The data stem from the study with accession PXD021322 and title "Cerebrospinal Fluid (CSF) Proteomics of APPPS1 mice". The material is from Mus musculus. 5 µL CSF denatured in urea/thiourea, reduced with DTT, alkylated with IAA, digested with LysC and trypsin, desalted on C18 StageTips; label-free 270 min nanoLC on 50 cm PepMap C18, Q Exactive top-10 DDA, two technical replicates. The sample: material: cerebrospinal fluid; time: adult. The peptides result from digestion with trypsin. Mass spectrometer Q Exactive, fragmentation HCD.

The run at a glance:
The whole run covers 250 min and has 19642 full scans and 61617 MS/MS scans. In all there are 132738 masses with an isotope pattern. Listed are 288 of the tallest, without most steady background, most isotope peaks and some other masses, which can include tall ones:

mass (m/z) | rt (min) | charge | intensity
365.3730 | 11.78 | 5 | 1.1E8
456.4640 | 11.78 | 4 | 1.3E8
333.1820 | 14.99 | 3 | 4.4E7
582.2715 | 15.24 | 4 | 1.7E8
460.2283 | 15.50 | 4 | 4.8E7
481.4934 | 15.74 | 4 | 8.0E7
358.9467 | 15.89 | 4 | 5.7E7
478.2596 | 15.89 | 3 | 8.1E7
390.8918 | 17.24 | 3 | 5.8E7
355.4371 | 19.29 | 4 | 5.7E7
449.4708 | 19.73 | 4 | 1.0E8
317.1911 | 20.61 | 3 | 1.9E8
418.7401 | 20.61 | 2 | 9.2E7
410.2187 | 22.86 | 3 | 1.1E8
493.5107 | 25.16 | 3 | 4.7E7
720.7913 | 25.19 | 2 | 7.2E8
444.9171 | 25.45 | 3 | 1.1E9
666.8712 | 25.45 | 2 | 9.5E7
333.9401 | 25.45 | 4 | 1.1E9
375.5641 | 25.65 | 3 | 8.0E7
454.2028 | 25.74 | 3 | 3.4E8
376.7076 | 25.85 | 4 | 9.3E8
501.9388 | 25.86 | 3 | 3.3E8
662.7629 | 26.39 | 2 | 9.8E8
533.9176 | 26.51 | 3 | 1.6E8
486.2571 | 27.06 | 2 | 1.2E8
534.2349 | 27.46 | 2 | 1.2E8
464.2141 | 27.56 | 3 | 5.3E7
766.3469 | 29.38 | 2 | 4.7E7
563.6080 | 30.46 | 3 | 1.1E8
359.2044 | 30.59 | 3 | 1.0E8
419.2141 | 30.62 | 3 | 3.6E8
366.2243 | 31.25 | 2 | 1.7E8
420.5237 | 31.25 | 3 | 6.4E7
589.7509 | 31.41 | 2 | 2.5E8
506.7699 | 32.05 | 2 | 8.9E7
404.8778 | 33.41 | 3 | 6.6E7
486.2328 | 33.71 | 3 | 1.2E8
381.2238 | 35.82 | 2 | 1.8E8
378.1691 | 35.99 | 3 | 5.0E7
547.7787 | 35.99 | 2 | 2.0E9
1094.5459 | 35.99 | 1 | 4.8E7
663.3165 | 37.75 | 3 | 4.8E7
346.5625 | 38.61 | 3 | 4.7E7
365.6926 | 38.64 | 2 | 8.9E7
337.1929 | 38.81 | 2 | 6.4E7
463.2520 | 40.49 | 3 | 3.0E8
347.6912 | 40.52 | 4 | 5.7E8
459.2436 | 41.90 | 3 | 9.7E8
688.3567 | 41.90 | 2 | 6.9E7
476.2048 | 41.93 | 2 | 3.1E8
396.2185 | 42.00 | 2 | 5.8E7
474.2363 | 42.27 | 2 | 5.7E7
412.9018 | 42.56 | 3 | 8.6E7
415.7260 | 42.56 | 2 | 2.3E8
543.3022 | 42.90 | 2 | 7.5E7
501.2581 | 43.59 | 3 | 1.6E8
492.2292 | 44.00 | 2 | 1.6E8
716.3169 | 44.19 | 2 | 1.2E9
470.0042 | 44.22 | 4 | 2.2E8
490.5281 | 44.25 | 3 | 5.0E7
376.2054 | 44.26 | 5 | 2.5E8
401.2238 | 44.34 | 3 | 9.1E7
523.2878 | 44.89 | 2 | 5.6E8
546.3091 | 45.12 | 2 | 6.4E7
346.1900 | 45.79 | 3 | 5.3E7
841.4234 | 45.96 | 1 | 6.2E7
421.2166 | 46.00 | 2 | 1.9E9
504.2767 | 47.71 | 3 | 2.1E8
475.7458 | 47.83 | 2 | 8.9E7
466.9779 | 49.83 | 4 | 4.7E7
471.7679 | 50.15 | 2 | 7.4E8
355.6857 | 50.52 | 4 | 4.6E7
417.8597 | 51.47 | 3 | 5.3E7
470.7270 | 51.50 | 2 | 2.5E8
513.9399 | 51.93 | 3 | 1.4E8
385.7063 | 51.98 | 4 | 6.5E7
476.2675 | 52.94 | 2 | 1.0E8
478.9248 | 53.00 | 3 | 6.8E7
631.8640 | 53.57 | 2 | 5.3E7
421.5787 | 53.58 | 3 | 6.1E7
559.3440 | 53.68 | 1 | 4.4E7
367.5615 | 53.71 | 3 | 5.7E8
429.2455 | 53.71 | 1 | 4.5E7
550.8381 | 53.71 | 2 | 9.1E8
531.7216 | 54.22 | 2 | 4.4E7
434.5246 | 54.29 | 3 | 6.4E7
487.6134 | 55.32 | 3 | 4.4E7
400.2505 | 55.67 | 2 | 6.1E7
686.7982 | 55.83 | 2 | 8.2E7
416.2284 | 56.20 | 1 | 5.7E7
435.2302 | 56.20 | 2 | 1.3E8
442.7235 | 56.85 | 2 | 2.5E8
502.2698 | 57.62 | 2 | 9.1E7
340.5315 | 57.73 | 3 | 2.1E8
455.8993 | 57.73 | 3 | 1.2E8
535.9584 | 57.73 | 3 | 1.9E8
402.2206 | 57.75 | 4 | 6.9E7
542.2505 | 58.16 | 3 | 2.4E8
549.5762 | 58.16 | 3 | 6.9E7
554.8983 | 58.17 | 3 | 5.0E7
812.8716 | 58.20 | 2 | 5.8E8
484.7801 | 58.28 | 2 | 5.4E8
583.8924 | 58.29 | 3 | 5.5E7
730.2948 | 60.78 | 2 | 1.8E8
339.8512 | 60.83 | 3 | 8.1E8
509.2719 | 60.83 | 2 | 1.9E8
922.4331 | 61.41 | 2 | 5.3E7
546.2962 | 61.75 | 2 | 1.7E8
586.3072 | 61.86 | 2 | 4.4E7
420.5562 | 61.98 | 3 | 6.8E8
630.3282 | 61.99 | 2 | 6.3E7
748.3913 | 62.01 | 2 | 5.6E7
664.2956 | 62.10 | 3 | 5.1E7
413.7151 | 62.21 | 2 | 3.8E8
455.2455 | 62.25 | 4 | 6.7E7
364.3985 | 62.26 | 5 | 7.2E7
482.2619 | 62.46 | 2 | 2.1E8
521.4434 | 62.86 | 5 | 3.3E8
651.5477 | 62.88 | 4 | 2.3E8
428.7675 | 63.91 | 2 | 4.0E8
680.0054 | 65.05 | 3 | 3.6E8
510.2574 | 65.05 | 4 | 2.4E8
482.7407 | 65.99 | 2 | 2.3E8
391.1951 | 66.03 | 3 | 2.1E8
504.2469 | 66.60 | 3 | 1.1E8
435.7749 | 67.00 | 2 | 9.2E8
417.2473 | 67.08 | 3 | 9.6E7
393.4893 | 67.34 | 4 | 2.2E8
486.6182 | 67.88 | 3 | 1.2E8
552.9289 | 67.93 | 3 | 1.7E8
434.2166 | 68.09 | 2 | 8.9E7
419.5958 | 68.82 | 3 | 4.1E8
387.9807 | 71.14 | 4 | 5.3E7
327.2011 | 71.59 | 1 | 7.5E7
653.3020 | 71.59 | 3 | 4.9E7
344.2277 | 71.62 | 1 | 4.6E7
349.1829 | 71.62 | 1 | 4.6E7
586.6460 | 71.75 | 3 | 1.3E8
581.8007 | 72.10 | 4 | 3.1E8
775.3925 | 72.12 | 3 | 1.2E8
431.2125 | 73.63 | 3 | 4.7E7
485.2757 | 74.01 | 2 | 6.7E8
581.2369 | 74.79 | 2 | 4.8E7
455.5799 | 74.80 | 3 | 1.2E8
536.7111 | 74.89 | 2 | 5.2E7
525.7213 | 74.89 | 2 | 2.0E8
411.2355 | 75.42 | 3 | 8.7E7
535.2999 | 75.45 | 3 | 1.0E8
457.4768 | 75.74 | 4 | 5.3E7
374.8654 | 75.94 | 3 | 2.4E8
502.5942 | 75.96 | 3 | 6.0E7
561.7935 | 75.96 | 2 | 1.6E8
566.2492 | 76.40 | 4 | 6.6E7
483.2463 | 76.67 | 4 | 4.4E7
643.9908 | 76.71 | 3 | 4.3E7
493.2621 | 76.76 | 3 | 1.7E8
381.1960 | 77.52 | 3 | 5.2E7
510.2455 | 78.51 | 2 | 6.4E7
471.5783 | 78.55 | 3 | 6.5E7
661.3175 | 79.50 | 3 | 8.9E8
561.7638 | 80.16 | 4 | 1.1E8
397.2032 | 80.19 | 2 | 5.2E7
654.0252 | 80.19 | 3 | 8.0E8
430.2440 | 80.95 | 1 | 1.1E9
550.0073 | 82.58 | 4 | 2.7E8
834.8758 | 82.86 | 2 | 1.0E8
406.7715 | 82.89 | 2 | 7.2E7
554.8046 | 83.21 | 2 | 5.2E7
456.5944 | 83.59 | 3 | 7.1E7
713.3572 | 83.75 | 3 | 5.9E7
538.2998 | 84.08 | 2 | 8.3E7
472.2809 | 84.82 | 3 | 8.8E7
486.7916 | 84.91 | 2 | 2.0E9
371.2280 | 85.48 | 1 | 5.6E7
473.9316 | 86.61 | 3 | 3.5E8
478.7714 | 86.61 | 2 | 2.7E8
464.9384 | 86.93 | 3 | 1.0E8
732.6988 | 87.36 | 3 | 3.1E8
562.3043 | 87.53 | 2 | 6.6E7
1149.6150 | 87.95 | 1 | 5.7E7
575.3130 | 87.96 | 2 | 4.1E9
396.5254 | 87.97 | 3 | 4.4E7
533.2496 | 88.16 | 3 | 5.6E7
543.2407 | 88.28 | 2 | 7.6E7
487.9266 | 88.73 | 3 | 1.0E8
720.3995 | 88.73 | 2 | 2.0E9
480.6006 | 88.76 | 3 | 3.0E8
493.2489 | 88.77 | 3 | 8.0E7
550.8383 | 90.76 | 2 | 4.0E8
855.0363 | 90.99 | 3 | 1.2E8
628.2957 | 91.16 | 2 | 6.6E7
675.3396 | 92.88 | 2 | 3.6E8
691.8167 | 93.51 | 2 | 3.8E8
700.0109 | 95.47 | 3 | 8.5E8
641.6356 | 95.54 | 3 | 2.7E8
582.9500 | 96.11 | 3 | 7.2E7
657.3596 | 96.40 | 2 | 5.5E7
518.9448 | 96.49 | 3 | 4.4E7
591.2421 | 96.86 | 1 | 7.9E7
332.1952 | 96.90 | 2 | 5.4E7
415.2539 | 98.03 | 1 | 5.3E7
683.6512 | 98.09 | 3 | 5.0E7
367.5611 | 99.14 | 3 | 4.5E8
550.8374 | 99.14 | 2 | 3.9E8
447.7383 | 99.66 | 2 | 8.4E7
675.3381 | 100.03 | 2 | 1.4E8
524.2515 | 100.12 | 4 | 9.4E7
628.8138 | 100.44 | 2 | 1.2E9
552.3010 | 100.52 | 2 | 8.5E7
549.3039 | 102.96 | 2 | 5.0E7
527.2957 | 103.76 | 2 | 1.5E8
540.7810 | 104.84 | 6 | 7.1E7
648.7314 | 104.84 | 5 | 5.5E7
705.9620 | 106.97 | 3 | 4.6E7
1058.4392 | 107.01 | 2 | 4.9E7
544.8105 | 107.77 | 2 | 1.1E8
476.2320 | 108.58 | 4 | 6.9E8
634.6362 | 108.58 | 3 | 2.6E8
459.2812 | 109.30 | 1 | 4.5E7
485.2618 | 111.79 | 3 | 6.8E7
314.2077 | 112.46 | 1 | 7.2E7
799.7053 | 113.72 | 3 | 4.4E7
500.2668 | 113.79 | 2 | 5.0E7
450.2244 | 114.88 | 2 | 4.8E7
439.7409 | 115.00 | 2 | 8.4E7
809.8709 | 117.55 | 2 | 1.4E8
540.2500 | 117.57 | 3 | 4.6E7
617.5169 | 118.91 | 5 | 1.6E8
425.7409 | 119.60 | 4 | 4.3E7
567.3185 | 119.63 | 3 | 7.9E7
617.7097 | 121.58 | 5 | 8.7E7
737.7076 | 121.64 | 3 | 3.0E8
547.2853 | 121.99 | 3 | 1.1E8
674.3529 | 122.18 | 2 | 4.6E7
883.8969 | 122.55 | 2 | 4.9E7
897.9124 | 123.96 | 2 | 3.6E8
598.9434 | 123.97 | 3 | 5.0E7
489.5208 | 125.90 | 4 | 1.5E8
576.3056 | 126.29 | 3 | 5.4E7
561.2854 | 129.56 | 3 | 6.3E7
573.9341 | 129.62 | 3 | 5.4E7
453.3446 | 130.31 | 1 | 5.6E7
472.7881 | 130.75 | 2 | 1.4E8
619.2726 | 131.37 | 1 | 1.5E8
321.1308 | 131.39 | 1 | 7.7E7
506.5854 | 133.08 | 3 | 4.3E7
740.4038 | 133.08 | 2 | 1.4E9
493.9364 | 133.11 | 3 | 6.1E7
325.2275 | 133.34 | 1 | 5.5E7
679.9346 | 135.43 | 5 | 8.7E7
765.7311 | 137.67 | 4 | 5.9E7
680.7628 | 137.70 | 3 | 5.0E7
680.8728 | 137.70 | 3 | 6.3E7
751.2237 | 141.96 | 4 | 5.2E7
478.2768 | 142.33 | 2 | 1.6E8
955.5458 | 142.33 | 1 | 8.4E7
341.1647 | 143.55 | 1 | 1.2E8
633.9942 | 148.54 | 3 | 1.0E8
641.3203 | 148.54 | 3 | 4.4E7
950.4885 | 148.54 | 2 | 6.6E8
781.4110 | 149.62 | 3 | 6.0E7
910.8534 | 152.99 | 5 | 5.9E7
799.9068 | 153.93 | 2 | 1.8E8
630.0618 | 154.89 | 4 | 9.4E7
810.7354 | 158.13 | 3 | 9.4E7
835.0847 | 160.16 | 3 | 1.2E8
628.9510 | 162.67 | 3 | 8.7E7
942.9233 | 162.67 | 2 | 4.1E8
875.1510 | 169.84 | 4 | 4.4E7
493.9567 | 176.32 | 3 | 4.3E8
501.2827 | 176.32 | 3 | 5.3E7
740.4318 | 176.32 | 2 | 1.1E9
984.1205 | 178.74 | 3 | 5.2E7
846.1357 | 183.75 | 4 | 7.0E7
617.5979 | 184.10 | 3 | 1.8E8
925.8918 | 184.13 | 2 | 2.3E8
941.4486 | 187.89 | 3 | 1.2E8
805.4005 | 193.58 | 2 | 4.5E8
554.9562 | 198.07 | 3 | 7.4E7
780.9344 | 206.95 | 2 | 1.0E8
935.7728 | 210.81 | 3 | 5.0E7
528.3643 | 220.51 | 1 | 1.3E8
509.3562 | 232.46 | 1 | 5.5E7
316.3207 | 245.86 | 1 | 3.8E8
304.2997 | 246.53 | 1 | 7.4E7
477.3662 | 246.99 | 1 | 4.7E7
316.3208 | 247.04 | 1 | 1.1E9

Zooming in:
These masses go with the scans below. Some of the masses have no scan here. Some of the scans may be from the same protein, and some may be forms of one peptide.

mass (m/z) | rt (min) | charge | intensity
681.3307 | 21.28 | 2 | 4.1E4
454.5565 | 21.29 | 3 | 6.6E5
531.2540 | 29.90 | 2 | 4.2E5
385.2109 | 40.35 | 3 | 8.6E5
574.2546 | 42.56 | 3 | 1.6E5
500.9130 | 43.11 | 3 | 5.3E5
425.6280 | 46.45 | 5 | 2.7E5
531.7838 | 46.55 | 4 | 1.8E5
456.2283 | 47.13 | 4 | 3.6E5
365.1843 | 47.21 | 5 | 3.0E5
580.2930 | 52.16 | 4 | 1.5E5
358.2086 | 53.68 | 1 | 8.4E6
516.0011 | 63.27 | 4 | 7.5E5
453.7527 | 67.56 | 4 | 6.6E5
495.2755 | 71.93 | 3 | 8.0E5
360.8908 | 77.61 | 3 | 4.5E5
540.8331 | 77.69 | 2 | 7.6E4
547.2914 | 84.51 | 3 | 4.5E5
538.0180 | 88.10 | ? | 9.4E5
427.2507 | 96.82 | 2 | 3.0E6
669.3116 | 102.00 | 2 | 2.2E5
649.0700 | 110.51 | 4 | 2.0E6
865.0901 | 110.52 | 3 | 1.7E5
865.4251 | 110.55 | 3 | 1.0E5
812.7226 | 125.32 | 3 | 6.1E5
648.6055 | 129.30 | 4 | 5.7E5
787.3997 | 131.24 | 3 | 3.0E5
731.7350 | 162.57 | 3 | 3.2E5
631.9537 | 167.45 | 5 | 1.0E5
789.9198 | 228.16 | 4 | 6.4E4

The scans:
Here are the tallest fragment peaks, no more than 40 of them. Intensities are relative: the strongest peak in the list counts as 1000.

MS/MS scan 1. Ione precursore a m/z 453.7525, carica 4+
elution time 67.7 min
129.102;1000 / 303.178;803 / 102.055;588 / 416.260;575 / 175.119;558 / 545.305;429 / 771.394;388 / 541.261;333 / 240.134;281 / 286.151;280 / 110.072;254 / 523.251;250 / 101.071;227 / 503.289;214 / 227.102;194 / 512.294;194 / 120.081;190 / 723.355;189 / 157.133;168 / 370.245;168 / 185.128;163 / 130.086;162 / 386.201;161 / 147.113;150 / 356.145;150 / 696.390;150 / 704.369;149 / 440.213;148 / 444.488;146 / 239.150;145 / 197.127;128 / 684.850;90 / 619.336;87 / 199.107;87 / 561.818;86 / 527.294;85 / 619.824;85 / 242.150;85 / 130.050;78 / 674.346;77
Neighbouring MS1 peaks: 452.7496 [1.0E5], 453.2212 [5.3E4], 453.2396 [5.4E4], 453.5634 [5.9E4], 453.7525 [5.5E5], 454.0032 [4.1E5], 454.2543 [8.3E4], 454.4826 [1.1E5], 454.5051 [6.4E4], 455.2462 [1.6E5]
Peak labels:
  303.178 y2
  102.055 a1
  416.260 y3
  175.119 y1
  545.305 y4
  771.394 y6
  541.261 b5-H2O
  286.151 y2-NH3
  101.071 immonium Q
  227.102 internal PE
  512.294 b9-H2O++
  370.245 internal LQK
  386.201 y6++
  356.145 internal PEE
  440.213 b4-H2O
  199.107 internal PE-CO
  561.818 y9-H2O++
  527.294 y4-H2O
  242.150 internal LQ
  674.346 y5
Shortlist:
  EAKETLQKLPEEIQR | 90%

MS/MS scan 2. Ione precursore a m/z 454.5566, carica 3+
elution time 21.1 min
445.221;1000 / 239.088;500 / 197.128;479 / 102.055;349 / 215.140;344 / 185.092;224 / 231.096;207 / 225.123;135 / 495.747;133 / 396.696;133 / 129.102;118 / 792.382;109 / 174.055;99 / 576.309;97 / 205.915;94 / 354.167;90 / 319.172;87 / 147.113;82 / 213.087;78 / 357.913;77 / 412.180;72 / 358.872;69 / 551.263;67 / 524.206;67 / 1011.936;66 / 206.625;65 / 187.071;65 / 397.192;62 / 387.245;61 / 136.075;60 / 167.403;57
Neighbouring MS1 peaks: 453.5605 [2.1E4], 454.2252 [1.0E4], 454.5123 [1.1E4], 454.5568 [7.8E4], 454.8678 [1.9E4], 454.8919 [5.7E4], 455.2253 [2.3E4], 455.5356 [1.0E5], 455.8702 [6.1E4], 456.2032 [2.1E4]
Peak labels:
  445.221 y8++
  102.055 a1
  215.140 a2
  185.092 internal PS
  231.096 internal ET
  225.123 b2-H2O
  495.747 y9++
  396.696 y7++
  792.382 y7
  576.309 y5
  354.167 b3-H2O
  319.172 y3
  213.087 internal ET-H2O
  551.263 y10-H2O++
Shortlist:
  ELETPSEEKSGR | 90%

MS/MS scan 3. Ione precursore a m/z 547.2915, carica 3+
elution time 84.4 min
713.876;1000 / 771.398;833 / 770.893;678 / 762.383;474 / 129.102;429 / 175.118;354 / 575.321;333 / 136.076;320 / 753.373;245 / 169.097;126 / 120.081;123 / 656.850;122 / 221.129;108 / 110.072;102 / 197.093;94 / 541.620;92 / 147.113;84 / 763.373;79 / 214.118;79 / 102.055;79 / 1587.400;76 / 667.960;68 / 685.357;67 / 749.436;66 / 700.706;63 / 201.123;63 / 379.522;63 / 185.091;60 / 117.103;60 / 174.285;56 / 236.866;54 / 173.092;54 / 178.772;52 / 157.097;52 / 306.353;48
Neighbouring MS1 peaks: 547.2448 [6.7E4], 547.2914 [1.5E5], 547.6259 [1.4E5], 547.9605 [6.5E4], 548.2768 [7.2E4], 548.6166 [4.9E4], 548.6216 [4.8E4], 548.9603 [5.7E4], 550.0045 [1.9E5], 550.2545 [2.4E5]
Peak labels:
  713.876 y13++
  771.398 y14++ M+1
  770.893 y14++
  762.383 y14-NH3++
  175.118 y1
  575.321 y10++
  136.076 immonium Y
  656.850 y11++
  197.093 b2-NH3
  541.620 p-NH3+++
  214.118 b2
  685.357 y12++
Shortlist:
  VNGGYSGLRDVYIAR | 90%

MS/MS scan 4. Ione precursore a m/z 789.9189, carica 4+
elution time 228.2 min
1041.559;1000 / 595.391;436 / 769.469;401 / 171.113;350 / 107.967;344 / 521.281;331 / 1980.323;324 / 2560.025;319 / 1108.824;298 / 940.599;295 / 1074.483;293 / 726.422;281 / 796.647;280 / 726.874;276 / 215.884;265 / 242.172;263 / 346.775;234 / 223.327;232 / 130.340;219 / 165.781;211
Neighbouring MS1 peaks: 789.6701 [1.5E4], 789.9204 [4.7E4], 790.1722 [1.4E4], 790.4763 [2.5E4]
Peak labels:
  1041.559 y9
  595.391 y5
  171.113 b2
  521.281 y9++
  726.422 y6
Shortlist:
  AVLTIDETGTEAAAVTVLQMVPMSMPPILR with an M+2 precursor | 50%
  AVLTIDETGTEAAAVTVLQ(deam)MVPMSMPPILR with an M+1 precursor | 5%
The 1 Da shift has two readings: isotope or deamidation.

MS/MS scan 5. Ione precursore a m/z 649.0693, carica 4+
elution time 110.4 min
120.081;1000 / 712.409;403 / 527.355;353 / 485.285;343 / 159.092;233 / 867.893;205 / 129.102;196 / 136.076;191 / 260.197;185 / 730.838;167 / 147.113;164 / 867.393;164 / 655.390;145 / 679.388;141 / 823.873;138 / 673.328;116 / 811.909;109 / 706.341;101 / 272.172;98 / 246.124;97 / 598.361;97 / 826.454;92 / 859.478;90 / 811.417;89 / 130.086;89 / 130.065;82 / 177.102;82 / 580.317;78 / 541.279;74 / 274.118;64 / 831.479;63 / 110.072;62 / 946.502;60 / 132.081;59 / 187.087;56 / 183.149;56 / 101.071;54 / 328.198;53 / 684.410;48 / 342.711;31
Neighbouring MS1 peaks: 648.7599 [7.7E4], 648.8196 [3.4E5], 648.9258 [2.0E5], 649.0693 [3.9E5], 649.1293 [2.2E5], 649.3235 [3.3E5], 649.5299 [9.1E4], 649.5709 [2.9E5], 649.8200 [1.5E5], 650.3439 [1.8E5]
Peak labels:
  120.081 immonium F
  712.409 b7
  527.355 y5
  485.285 b4
  159.092 immonium W
  867.893 y15++ M+1
  129.102 y1-H2O
  260.197 y2
  730.838 y13++
  147.113 y1
  867.393 y15++
  655.390 b6
  823.873 y14++
  673.328 y12++
  246.124 internal SW-CO
  598.361 b5
  859.478 b8
  130.086 y1-NH3
  274.118 internal SW
  831.479 a8
  946.502 b9
  101.071 immonium Q
  328.198 b6++
  684.410 a7
Shortlist:
  RLSQLGGFSWDNC(cam)DEGKDPAVIK with an M+1 precursor | 99%

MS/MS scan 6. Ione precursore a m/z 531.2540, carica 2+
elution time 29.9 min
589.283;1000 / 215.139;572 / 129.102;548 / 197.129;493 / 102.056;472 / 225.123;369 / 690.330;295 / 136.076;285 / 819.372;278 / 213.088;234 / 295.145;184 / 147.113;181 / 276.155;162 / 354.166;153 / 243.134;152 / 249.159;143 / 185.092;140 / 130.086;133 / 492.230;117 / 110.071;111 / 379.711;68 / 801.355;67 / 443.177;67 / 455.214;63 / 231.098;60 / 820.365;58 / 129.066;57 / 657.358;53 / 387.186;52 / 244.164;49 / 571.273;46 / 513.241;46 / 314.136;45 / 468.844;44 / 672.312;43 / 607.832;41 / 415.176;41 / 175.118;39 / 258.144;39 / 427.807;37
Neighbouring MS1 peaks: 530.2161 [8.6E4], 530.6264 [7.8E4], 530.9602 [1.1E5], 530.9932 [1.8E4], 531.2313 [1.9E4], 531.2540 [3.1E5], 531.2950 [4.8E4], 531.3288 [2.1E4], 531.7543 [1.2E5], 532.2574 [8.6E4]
Compared with scan 2, the neutral mass is about 300.15 Da lighter. Moved by the same mass, divided by the ion's charge: scan 2's y5 to 276.155 (y2 here), y7 to 492.230 (y4 here), y8++ to 295.145 (y5++ here).
Peak labels:
  589.283 y5
  215.139 a2
  129.102 y1-H2O
  102.056 a1
  225.123 b2-H2O
  690.330 y6
  819.372 y7
  213.088 internal ET-H2O
  295.145 y5++
  147.113 y1
  276.155 y2
  354.166 b3-H2O
  243.134 b2
  185.092 internal PS
  130.086 y1-NH3
  492.230 y4
  801.355 y7-H2O
  443.177 internal PSEE
  455.214 b4-H2O
  231.098 internal ET
  387.186 y3-H2O
  571.273 y5-H2O
  314.136 internal PSE
  258.144 y2-H2O
Shortlist:
  ELETPSEEK | 99%

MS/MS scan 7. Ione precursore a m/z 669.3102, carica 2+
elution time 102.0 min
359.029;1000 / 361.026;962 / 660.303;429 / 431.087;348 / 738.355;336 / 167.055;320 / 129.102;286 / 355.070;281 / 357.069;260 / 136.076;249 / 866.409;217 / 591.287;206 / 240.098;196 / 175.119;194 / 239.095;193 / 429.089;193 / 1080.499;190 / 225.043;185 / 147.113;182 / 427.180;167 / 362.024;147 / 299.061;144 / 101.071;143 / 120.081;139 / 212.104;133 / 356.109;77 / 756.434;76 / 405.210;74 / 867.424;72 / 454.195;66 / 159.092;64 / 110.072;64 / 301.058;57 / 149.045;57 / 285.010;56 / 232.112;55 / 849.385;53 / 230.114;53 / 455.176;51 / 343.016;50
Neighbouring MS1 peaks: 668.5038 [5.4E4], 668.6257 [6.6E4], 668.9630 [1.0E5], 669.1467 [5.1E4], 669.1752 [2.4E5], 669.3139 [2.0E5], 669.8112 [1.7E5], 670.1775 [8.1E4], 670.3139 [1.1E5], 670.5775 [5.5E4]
Peak labels:
  660.303 p-H2O++
  738.355 y5
  866.409 y6
  591.287 y4
  240.098 b2-H2O
  175.119 y1
  1080.499 y8
  101.071 a1
  120.081 immonium F
  356.109 b3-NH3
  405.210 y3
  454.195 b4-H2O
  159.092 immonium W
  849.385 y6-NH3
  230.114 a2
  455.176 b4-NH3
Shortlist:
  QEDVQFWTER | 99%

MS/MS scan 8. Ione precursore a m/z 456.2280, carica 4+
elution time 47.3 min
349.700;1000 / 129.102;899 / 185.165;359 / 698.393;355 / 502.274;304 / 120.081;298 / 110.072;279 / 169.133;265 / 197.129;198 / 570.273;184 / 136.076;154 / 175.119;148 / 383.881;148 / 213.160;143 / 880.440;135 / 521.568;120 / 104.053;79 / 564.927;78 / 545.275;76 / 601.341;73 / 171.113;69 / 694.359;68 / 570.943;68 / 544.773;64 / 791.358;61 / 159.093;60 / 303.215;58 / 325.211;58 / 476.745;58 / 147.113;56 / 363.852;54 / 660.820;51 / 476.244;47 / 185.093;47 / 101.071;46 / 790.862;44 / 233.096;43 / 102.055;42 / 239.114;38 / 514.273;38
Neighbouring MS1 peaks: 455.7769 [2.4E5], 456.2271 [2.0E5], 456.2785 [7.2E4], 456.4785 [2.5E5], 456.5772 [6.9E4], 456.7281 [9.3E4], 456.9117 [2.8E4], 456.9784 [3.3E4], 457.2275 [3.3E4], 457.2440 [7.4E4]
Peak labels:
  502.274 b4
  110.072 immonium H
  570.273 y13+++
  136.076 immonium Y
  175.119 y1
  880.440 y6
  104.053 immonium M
  545.275 y8++ M+1
  694.359 y5
  544.773 y8++
  791.358 y12++ M+1
  159.093 immonium W
  303.215 y2
  660.820 y10++
  476.244 y7++
  790.862 y12++
  102.055 immonium E
Shortlist:
  IKEMMTHAWNNYKR | 99%

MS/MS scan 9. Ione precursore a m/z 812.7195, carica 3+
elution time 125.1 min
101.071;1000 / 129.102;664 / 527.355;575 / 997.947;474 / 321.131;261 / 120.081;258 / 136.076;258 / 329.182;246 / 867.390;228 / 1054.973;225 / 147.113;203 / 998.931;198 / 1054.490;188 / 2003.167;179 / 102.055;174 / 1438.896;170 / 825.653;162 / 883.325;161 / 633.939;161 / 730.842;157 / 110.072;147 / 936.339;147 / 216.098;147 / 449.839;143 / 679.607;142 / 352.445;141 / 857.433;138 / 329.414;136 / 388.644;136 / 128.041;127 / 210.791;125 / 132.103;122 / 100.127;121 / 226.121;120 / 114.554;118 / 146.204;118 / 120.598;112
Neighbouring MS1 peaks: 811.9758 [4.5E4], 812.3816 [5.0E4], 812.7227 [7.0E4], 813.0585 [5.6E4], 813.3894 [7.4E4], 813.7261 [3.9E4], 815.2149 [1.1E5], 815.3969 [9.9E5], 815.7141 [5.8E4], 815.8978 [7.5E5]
Peak labels:
  101.071 immonium Q
  129.102 y1-H2O
  527.355 y5
  997.947 y18++
  120.081 immonium F
  329.182 b3
  867.390 y15++
  147.113 y1
  1054.490 y19++
  102.055 immonium E
  730.842 y13++
Shortlist:
  LSQLGGFSWDNC(cam)DEGKDPAVIK | 90%

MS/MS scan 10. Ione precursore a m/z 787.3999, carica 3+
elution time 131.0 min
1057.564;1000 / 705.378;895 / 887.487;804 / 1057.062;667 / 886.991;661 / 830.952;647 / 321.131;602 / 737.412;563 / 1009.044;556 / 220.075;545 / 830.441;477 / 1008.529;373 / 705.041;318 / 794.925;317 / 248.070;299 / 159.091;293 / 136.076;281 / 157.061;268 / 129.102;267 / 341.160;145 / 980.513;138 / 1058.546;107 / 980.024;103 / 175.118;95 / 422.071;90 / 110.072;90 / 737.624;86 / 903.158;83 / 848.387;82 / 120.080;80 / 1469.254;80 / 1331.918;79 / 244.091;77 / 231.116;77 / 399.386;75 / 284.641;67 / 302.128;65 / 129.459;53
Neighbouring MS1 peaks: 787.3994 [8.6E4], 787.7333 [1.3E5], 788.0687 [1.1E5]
Peak labels:
  1057.564 y9-NH3
  887.487 y16++ M+1
  1057.062 y19++
  886.991 y16++
  737.412 y13++
  220.075 a2
  830.441 y15++
  1008.529 y18++
  705.041 y19+++
  794.925 y14++
  248.070 b2
  159.091 immonium W
  136.076 immonium Y
  341.160 internal PGW
  980.024 y17++
  175.118 y1
  244.091 internal ADG
Shortlist:
  C(cam)SPGWLADGSVRYPIITPSQR | 90%

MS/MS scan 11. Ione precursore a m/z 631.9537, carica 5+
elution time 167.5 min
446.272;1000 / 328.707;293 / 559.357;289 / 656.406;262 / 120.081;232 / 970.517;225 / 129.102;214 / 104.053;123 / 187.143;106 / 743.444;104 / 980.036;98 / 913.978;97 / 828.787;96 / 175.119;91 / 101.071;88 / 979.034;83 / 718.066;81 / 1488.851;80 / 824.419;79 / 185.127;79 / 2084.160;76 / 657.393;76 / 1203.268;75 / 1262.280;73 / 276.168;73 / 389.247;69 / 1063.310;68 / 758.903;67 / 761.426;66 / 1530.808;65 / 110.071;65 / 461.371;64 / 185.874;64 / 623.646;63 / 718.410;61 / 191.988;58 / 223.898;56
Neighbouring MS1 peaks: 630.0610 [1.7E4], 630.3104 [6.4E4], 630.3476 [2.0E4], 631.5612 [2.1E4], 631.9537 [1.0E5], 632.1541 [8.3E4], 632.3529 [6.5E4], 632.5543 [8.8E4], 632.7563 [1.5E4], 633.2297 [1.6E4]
Peak labels:
  446.272 y4
  328.707 y6++
  559.357 y5
  656.406 y6
  120.081 immonium F
  970.517 b17++
  104.053 immonium M
  743.444 y7
  913.978 b16++
  175.119 y1
  101.071 immonium Q
  185.127 b2
  276.168 y2
  389.247 y3
  761.426 b20+++
  110.071 immonium H
Shortlist:
  LAQIHFPRLSISGEYNLKTLMSPLGITR | 90%

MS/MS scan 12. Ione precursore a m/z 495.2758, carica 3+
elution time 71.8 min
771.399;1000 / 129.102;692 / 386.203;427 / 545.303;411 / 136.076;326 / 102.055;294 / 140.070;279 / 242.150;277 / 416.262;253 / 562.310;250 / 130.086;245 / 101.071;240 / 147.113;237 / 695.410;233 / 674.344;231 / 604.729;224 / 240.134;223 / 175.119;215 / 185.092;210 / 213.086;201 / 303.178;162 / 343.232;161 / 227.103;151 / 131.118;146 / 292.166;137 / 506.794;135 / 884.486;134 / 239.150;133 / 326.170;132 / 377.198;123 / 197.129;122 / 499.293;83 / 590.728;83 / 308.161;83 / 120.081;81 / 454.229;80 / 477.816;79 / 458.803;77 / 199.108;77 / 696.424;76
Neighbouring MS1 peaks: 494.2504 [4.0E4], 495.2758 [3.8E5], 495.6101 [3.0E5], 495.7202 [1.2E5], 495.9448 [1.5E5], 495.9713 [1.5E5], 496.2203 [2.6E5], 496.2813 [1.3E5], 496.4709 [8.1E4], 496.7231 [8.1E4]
Compared with scan 1, the neutral mass is about 328.18 Da lighter. Recurring here: scan 1's y1, y2, y3, y4, y5, y6 and y6++.
Peak labels:
  771.399 y6
  386.203 y6++
  545.303 y4
  102.055 a1
  242.150 internal LQ
  416.262 y3
  562.310 y9-NH3++
  101.071 immonium Q
  695.410 b6-H2O
  674.344 y5
  175.119 y1
  213.086 b2-H2O
  303.178 y2
  227.103 internal PE
  506.794 y8++
  884.486 y7
  326.170 b3-H2O
  377.198 y6-H2O++
  454.229 b4-H2O
  199.108 internal PE-CO
Shortlist:
  ETLQKLPEEIQR | 99%

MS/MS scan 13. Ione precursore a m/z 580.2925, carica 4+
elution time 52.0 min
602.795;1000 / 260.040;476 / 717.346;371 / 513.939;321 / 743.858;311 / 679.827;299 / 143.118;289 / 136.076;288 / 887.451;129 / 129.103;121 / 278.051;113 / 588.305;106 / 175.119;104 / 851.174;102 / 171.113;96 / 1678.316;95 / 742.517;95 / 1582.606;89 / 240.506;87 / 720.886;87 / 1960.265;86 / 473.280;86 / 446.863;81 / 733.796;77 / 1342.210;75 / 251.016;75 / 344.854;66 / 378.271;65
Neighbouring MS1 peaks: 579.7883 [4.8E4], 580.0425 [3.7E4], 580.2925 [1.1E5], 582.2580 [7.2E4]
Peak labels:
  602.795 b11++
  717.346 y6
  743.858 b15++
  679.827 b13++
  143.118 internal GL-CO
  887.451 y8
  588.305 y5
  175.119 y1
  171.113 internal GL
  473.280 y4
Shortlist:
  VRHREEGAPGDPGAGLEDNLAR with an M+2 precursor | 90%

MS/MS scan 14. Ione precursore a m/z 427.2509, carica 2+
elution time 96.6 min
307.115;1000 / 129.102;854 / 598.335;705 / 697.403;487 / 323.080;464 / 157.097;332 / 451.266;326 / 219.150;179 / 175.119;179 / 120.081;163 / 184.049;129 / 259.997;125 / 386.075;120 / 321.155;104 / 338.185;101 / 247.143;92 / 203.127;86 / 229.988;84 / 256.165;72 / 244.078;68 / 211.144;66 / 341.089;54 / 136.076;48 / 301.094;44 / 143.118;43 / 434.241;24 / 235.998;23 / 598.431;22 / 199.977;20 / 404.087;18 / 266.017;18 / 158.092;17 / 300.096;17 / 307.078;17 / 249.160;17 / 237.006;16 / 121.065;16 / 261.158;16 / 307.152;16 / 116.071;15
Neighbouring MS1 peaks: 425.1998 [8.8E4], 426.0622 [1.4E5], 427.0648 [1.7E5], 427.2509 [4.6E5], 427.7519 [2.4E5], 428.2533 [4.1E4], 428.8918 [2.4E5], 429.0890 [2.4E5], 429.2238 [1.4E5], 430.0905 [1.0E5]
Peak labels:
  129.102 a2
  598.335 y4
  697.403 y5
  157.097 b2
  451.266 y3
  219.150 internal VF-CO
  175.119 y1
  120.081 immonium F
  321.155 y2-NH3
  338.185 y2
  247.143 internal VF
  256.165 b3
  136.076 immonium Y
  434.241 y3-NH3
  158.092 y1-NH3
  261.158 internal FL
Shortlist:
  GVVFLYR | 99%

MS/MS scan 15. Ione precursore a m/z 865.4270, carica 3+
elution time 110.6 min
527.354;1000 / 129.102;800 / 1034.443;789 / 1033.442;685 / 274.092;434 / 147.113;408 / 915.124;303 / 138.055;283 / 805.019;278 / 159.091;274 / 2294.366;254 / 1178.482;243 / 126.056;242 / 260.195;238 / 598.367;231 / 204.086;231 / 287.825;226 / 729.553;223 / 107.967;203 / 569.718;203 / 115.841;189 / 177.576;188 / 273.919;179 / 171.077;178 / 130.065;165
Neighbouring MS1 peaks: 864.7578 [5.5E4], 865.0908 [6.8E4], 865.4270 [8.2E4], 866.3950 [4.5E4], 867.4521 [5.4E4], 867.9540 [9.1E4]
Peak labels:
  527.354 y5
  129.102 y1-H2O
  1033.442 b18++
  147.113 y1
  159.091 immonium W
  260.195 y2
  598.367 b5
Shortlist:
  RLSQLGGFSWDNC(cam)DEGKDPAVIK with an M+2 precursor | 60%

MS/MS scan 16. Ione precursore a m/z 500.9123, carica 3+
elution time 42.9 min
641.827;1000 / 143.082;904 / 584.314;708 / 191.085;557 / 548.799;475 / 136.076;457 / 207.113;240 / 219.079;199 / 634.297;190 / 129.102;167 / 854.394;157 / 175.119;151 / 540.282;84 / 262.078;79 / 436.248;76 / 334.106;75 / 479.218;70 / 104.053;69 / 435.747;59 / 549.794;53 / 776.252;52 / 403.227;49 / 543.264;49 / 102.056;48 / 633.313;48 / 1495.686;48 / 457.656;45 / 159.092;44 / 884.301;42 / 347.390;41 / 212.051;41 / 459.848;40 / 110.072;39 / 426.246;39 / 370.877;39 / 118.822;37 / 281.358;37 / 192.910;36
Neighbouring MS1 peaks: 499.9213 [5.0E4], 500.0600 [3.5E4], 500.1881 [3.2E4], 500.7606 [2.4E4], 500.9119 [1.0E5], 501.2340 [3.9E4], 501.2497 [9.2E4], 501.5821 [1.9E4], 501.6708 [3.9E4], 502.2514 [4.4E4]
Peak labels:
  641.827 y12++
  584.314 y11++
  191.085 a2
  548.799 y10++
  219.079 b2
  175.119 y1
  540.282 y10-NH3++
  334.106 b3
  104.053 immonium M
  435.747 y8++
  102.056 immonium E
  633.313 y12-NH3++
Shortlist:
  SMDAPEGPRGQLSR | 90%

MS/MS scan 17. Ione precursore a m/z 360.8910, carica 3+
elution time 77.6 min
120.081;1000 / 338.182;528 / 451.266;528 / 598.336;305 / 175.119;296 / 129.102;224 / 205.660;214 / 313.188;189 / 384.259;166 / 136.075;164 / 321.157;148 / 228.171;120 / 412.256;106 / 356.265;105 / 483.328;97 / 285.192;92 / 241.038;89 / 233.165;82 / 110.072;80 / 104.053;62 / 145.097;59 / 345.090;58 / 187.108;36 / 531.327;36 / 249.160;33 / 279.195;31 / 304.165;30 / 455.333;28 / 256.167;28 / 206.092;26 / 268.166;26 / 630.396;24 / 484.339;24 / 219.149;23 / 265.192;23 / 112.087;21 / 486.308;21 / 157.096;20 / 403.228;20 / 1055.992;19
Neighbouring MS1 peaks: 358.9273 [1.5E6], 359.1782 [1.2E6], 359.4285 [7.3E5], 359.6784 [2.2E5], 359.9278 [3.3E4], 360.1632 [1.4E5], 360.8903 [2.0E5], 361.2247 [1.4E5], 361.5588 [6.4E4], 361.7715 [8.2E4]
Compared with scan 14, this peptide measures about 227.16 Da heavier. The peaks in common include that scan's y1, y2, y3 and y4. Moved by the same mass: that scan's b2 to 384.259 (b4 here), b3 to 483.328 (b5 here).
Peak labels:
  120.081 immonium F
  338.182 y2
  451.266 y3
  598.336 y4
  175.119 y1
  129.102 internal GV-CO
  384.259 b4
  136.075 immonium Y
  321.157 y2-NH3
  228.171 b2
  356.265 a4
  483.328 b5
  285.192 b3
  233.165 b5-H2O++
  455.333 a5
  256.167 internal GVV
  268.166 b3-NH3
  630.396 b6
  112.087 immonium R-NH3
  157.096 internal GV
Shortlist:
  VKGVVFLYR | 99%

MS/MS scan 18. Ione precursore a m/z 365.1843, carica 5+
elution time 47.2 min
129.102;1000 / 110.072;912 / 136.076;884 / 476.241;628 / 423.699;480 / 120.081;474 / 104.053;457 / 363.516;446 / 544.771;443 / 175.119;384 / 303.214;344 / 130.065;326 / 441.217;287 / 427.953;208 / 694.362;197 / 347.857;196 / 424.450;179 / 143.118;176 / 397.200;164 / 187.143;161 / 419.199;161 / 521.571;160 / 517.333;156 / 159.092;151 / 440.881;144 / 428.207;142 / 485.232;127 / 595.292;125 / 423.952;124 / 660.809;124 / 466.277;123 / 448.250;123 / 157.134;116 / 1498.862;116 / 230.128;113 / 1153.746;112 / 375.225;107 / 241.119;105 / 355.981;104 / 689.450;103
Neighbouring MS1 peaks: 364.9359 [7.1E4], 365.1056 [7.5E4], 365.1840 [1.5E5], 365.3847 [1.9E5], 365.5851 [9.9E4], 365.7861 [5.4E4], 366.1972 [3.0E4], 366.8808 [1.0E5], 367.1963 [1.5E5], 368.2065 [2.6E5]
Same neutral mass as scan 8, at another charge and at about the same time. The peaks in common include scan 8's y1, y2, y5, y7++, y8++ and y10++.
Peak labels:
  110.072 immonium H
  136.076 immonium Y
  476.241 y7++
  104.053 immonium M
  363.516 y8+++
  544.771 y8++
  175.119 y1
  303.214 y2
  694.362 y5
  397.200 y9+++
  159.092 immonium W
  440.881 y10+++
  595.292 y9++
  660.809 y10++
  466.277 y3
Shortlist:
  IKEMMTHAWNNYKR | 99%

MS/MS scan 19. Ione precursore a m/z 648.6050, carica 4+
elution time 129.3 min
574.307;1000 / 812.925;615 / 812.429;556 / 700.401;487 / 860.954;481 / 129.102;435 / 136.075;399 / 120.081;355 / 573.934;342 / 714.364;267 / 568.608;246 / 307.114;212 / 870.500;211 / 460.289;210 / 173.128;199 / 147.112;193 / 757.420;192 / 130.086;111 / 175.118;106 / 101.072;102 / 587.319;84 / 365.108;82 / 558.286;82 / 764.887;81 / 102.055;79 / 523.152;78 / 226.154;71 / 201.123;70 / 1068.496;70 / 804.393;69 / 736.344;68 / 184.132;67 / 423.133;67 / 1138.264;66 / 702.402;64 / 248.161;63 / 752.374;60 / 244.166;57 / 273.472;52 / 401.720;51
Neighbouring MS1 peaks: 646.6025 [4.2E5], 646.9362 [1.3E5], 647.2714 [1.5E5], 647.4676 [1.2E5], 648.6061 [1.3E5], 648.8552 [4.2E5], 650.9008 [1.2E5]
Peak labels:
  574.307 y16+++
  812.925 y15++ M+1
  812.429 y15++
  700.401 internal PKVDFL
  860.954 y16++
  120.081 immonium F
  714.364 y13++
  870.500 b8
  460.289 y4
  757.420 b7
  175.118 y1
  587.319 internal PKVDF
  558.286 y5-NH3
  102.055 immonium E
  226.154 internal PK
Shortlist:
  GLPKVDFLPPVGVENREPADATIR with an M+1 precursor | 90%

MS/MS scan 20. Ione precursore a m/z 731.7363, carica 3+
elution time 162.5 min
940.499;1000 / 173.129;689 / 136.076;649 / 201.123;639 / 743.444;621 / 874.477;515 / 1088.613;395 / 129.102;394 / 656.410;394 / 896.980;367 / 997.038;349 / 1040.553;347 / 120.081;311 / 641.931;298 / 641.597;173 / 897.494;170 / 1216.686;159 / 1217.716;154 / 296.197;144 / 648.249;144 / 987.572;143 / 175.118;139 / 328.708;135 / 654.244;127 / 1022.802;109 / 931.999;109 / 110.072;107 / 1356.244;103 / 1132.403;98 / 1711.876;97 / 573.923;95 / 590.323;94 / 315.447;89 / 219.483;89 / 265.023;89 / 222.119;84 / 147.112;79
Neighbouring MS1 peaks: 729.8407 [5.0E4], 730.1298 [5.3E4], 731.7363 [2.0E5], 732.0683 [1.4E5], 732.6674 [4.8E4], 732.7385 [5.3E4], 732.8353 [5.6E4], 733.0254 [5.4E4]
Against scan 11, this peptide measures about 962.55 Da lighter. Recurring here: that scan's y1, y6, y6++ and y7.
Peak labels:
  940.499 y17++
  173.129 a2
  136.076 immonium Y
  201.123 b2
  743.444 y7
  874.477 y8
  1088.613 y10
  656.410 y6
  896.980 y16++
  997.038 y18++
  1040.553 y19++
  1216.686 y11
  296.197 b3-H2O
  987.572 y9
  175.118 y1
  328.708 y6++
  931.999 y17-NH3++
Shortlist:
  LSISGEYNLKTLMSPLGITR | 99%

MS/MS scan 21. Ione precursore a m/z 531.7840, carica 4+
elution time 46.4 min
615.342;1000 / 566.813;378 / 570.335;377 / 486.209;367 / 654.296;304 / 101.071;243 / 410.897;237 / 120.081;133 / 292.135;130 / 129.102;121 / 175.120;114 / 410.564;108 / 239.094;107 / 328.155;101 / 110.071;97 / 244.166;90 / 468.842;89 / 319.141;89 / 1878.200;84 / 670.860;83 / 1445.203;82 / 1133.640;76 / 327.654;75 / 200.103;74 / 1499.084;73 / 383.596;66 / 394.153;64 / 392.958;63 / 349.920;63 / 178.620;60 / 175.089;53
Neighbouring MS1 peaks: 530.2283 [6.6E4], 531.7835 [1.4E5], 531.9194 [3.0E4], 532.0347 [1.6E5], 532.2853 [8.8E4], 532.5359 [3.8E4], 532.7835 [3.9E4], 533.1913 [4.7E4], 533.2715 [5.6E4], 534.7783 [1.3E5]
Peak labels:
  615.342 y12++
  566.813 y11++
  570.335 y6
  486.209 b4
  654.296 b6
  101.071 immonium Q
  120.081 immonium F
  292.135 b5++
  175.120 y1
  410.564 y12+++
  110.071 immonium H
  319.141 b6-NH3++
  670.860 y13-NH3++
  327.654 b6++
Shortlist:
  FHSNPALQPPAEHKPGLGAR | 90%

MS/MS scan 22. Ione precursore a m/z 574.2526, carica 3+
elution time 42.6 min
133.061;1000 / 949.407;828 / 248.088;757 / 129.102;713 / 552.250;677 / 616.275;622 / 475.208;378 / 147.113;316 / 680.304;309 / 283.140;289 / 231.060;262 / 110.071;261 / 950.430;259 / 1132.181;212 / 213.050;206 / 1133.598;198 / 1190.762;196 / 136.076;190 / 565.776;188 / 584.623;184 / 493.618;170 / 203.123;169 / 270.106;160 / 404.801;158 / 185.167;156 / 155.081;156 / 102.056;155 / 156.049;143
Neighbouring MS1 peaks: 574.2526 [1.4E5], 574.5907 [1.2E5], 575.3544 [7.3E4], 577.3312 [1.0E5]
Peak labels:
  133.061 y1
  949.407 b9
  248.088 y2
  552.250 b4
  616.275 b13++
  475.208 b9++
  680.304 b6
  283.140 internal GAPG
  231.060 y2-NH3
  110.071 immonium H
  270.106 internal PGD
  155.081 internal PG
  102.056 immonium E
Shortlist:
  HREEGAPGDPGAGLEDN | 90%

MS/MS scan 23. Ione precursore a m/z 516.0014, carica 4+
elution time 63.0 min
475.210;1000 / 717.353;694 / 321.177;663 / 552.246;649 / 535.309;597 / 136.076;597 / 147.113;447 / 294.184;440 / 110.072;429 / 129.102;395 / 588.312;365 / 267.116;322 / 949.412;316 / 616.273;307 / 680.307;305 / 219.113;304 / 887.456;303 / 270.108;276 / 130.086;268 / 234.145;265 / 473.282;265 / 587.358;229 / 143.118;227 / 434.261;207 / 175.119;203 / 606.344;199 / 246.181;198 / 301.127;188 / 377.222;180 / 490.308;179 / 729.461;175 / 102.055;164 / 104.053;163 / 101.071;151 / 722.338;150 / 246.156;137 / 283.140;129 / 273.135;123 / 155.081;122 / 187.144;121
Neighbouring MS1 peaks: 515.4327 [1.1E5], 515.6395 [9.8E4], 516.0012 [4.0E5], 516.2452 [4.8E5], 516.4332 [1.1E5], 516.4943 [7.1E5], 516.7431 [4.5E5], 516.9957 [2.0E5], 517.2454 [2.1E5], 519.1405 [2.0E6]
Against scan 22, the neutral mass is about 340.24 Da heavier. The peaks in common include scan 22's b4, b6, b9, b9++ and b13++.
Peak labels:
  475.210 b9++
  717.353 y6
  552.246 b4
  110.072 immonium H
  588.312 y5
  949.412 b9
  616.273 b13++
  680.307 b6
  887.456 y8
  270.108 internal PGD
  473.282 y4
  175.119 y1
  102.055 immonium E
  246.156 y2
  283.140 internal GAPG
Shortlist:
  HREEGAPGDPGAGLEDNLAR | 99%

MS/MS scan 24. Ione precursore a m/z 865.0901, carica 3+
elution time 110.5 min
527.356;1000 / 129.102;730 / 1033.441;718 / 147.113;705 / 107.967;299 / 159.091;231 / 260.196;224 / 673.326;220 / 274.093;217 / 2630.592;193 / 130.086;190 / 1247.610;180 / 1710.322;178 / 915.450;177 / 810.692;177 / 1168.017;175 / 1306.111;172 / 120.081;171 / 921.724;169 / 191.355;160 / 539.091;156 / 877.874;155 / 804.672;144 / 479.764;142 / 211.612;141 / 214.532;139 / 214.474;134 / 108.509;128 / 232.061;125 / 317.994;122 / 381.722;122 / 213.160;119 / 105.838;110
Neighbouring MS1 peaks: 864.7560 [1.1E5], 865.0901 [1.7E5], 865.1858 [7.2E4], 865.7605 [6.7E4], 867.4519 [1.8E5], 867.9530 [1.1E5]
Peak labels:
  527.356 y5
  129.102 y1-H2O
  1033.441 b18++
  147.113 y1
  159.091 immonium W
  260.196 y2
  673.326 y12++
  130.086 y1-NH3
  1247.610 b11
  120.081 immonium F
  213.160 internal VI
Shortlist:
  RLSQLGGFSWDNC(cam)DEGKDPAVIK with an M+1 precursor | 60%

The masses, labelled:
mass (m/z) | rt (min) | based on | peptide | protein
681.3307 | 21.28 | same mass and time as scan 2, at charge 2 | ELETPSEEKSGR | Bcan
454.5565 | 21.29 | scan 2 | ELETPSEEKSGR | Bcan
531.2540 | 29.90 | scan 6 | ELETPSEEK | Bcan
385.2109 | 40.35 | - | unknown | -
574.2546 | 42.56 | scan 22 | HREEGAPGDPGAGLEDN | Man1a1
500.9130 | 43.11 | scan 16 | SMDAPEGPRGQLSR | Bcan
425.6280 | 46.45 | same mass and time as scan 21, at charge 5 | FHSNPALQPPAEHKPGLGAR | Man1a1
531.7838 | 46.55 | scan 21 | FHSNPALQPPAEHKPGLGAR | Man1a1
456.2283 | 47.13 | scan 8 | IKEMMTHAWNNYKR | Man1a1
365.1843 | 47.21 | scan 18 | IKEMMTHAWNNYKR | Man1a1
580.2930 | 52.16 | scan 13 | VRHREEGAPGDPGAGLEDNLAR with an M+2 precursor | Man1a1
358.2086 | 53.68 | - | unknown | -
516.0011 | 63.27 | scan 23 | HREEGAPGDPGAGLEDNLAR | Man1a1
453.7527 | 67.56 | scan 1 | EAKETLQKLPEEIQR | Man1a1
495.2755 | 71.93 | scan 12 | ETLQKLPEEIQR | Man1a1
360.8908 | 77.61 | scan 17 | VKGVVFLYR | Bcan
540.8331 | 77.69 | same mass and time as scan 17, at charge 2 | VKGVVFLYR | Bcan
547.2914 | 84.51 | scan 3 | VNGGYSGLRDVYIAR | Man1a1
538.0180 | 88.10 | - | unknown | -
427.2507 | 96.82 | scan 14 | GVVFLYR | Bcan
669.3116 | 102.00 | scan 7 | QEDVQFWTER | Oaf
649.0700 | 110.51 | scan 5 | RLSQLGGFSWDNC(cam)DEGKDPAVIK with an M+1 precursor | Gm2a
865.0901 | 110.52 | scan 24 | RLSQLGGFSWDNC(cam)DEGKDPAVIK with an M+1 precursor (uncertain) | Gm2a, if the peptide is right
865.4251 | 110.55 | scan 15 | RLSQLGGFSWDNC(cam)DEGKDPAVIK with an M+2 precursor (uncertain) | Gm2a, if the peptide is right
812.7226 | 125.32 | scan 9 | LSQLGGFSWDNC(cam)DEGKDPAVIK | Gm2a
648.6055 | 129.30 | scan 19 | GLPKVDFLPPVGVENREPADATIR with an M+1 precursor | Man1a1
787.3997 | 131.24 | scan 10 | C(cam)SPGWLADGSVRYPIITPSQR | Bcan
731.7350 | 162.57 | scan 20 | LSISGEYNLKTLMSPLGITR | Serpina1a (or a close relative)
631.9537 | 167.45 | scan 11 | LAQIHFPRLSISGEYNLKTLMSPLGITR | Serpina1a (or a close relative)
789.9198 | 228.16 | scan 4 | AVLTIDETGTEAAAVTVLQMVPMSMPPILR with an M+2 precursor (uncertain) | Serpina1a, if the peptide is right

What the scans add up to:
- Scans 1, 3, 8, 12, 13, 18, 19, 21, 22 and 23: 9 peptides of Mannosyl-oligosaccharide 1,2-alpha-mannosidase IA (Man1a1, P45700). These scans cover residues 76-95, 104-125, 136-150, 172-195, 201-214 and 583-597 of its 655 residues.
- Scans 2, 6, 10, 14, 16 and 17: 6 peptides of Brevican core protein (Bcan, Q61361). These scans cover residues 153-161, 300-320, 582-593 and 858-871 of its 883 residues.
- Scans 5 and 9: 2 peptides of Ganglioside GM2 activator (Gm2a, Q60648). These scans cover residues 27-49 of its 193 residues. Scans 15 and 24 may belong here too.
- Scans 11 and 20: 2 peptides of Alpha-1-antitrypsin 1-1 (Serpina1a, P07758). These scans cover residues 301-328 of its 413 residues. Each could also come from a close relative. Scan 4 may belong here too.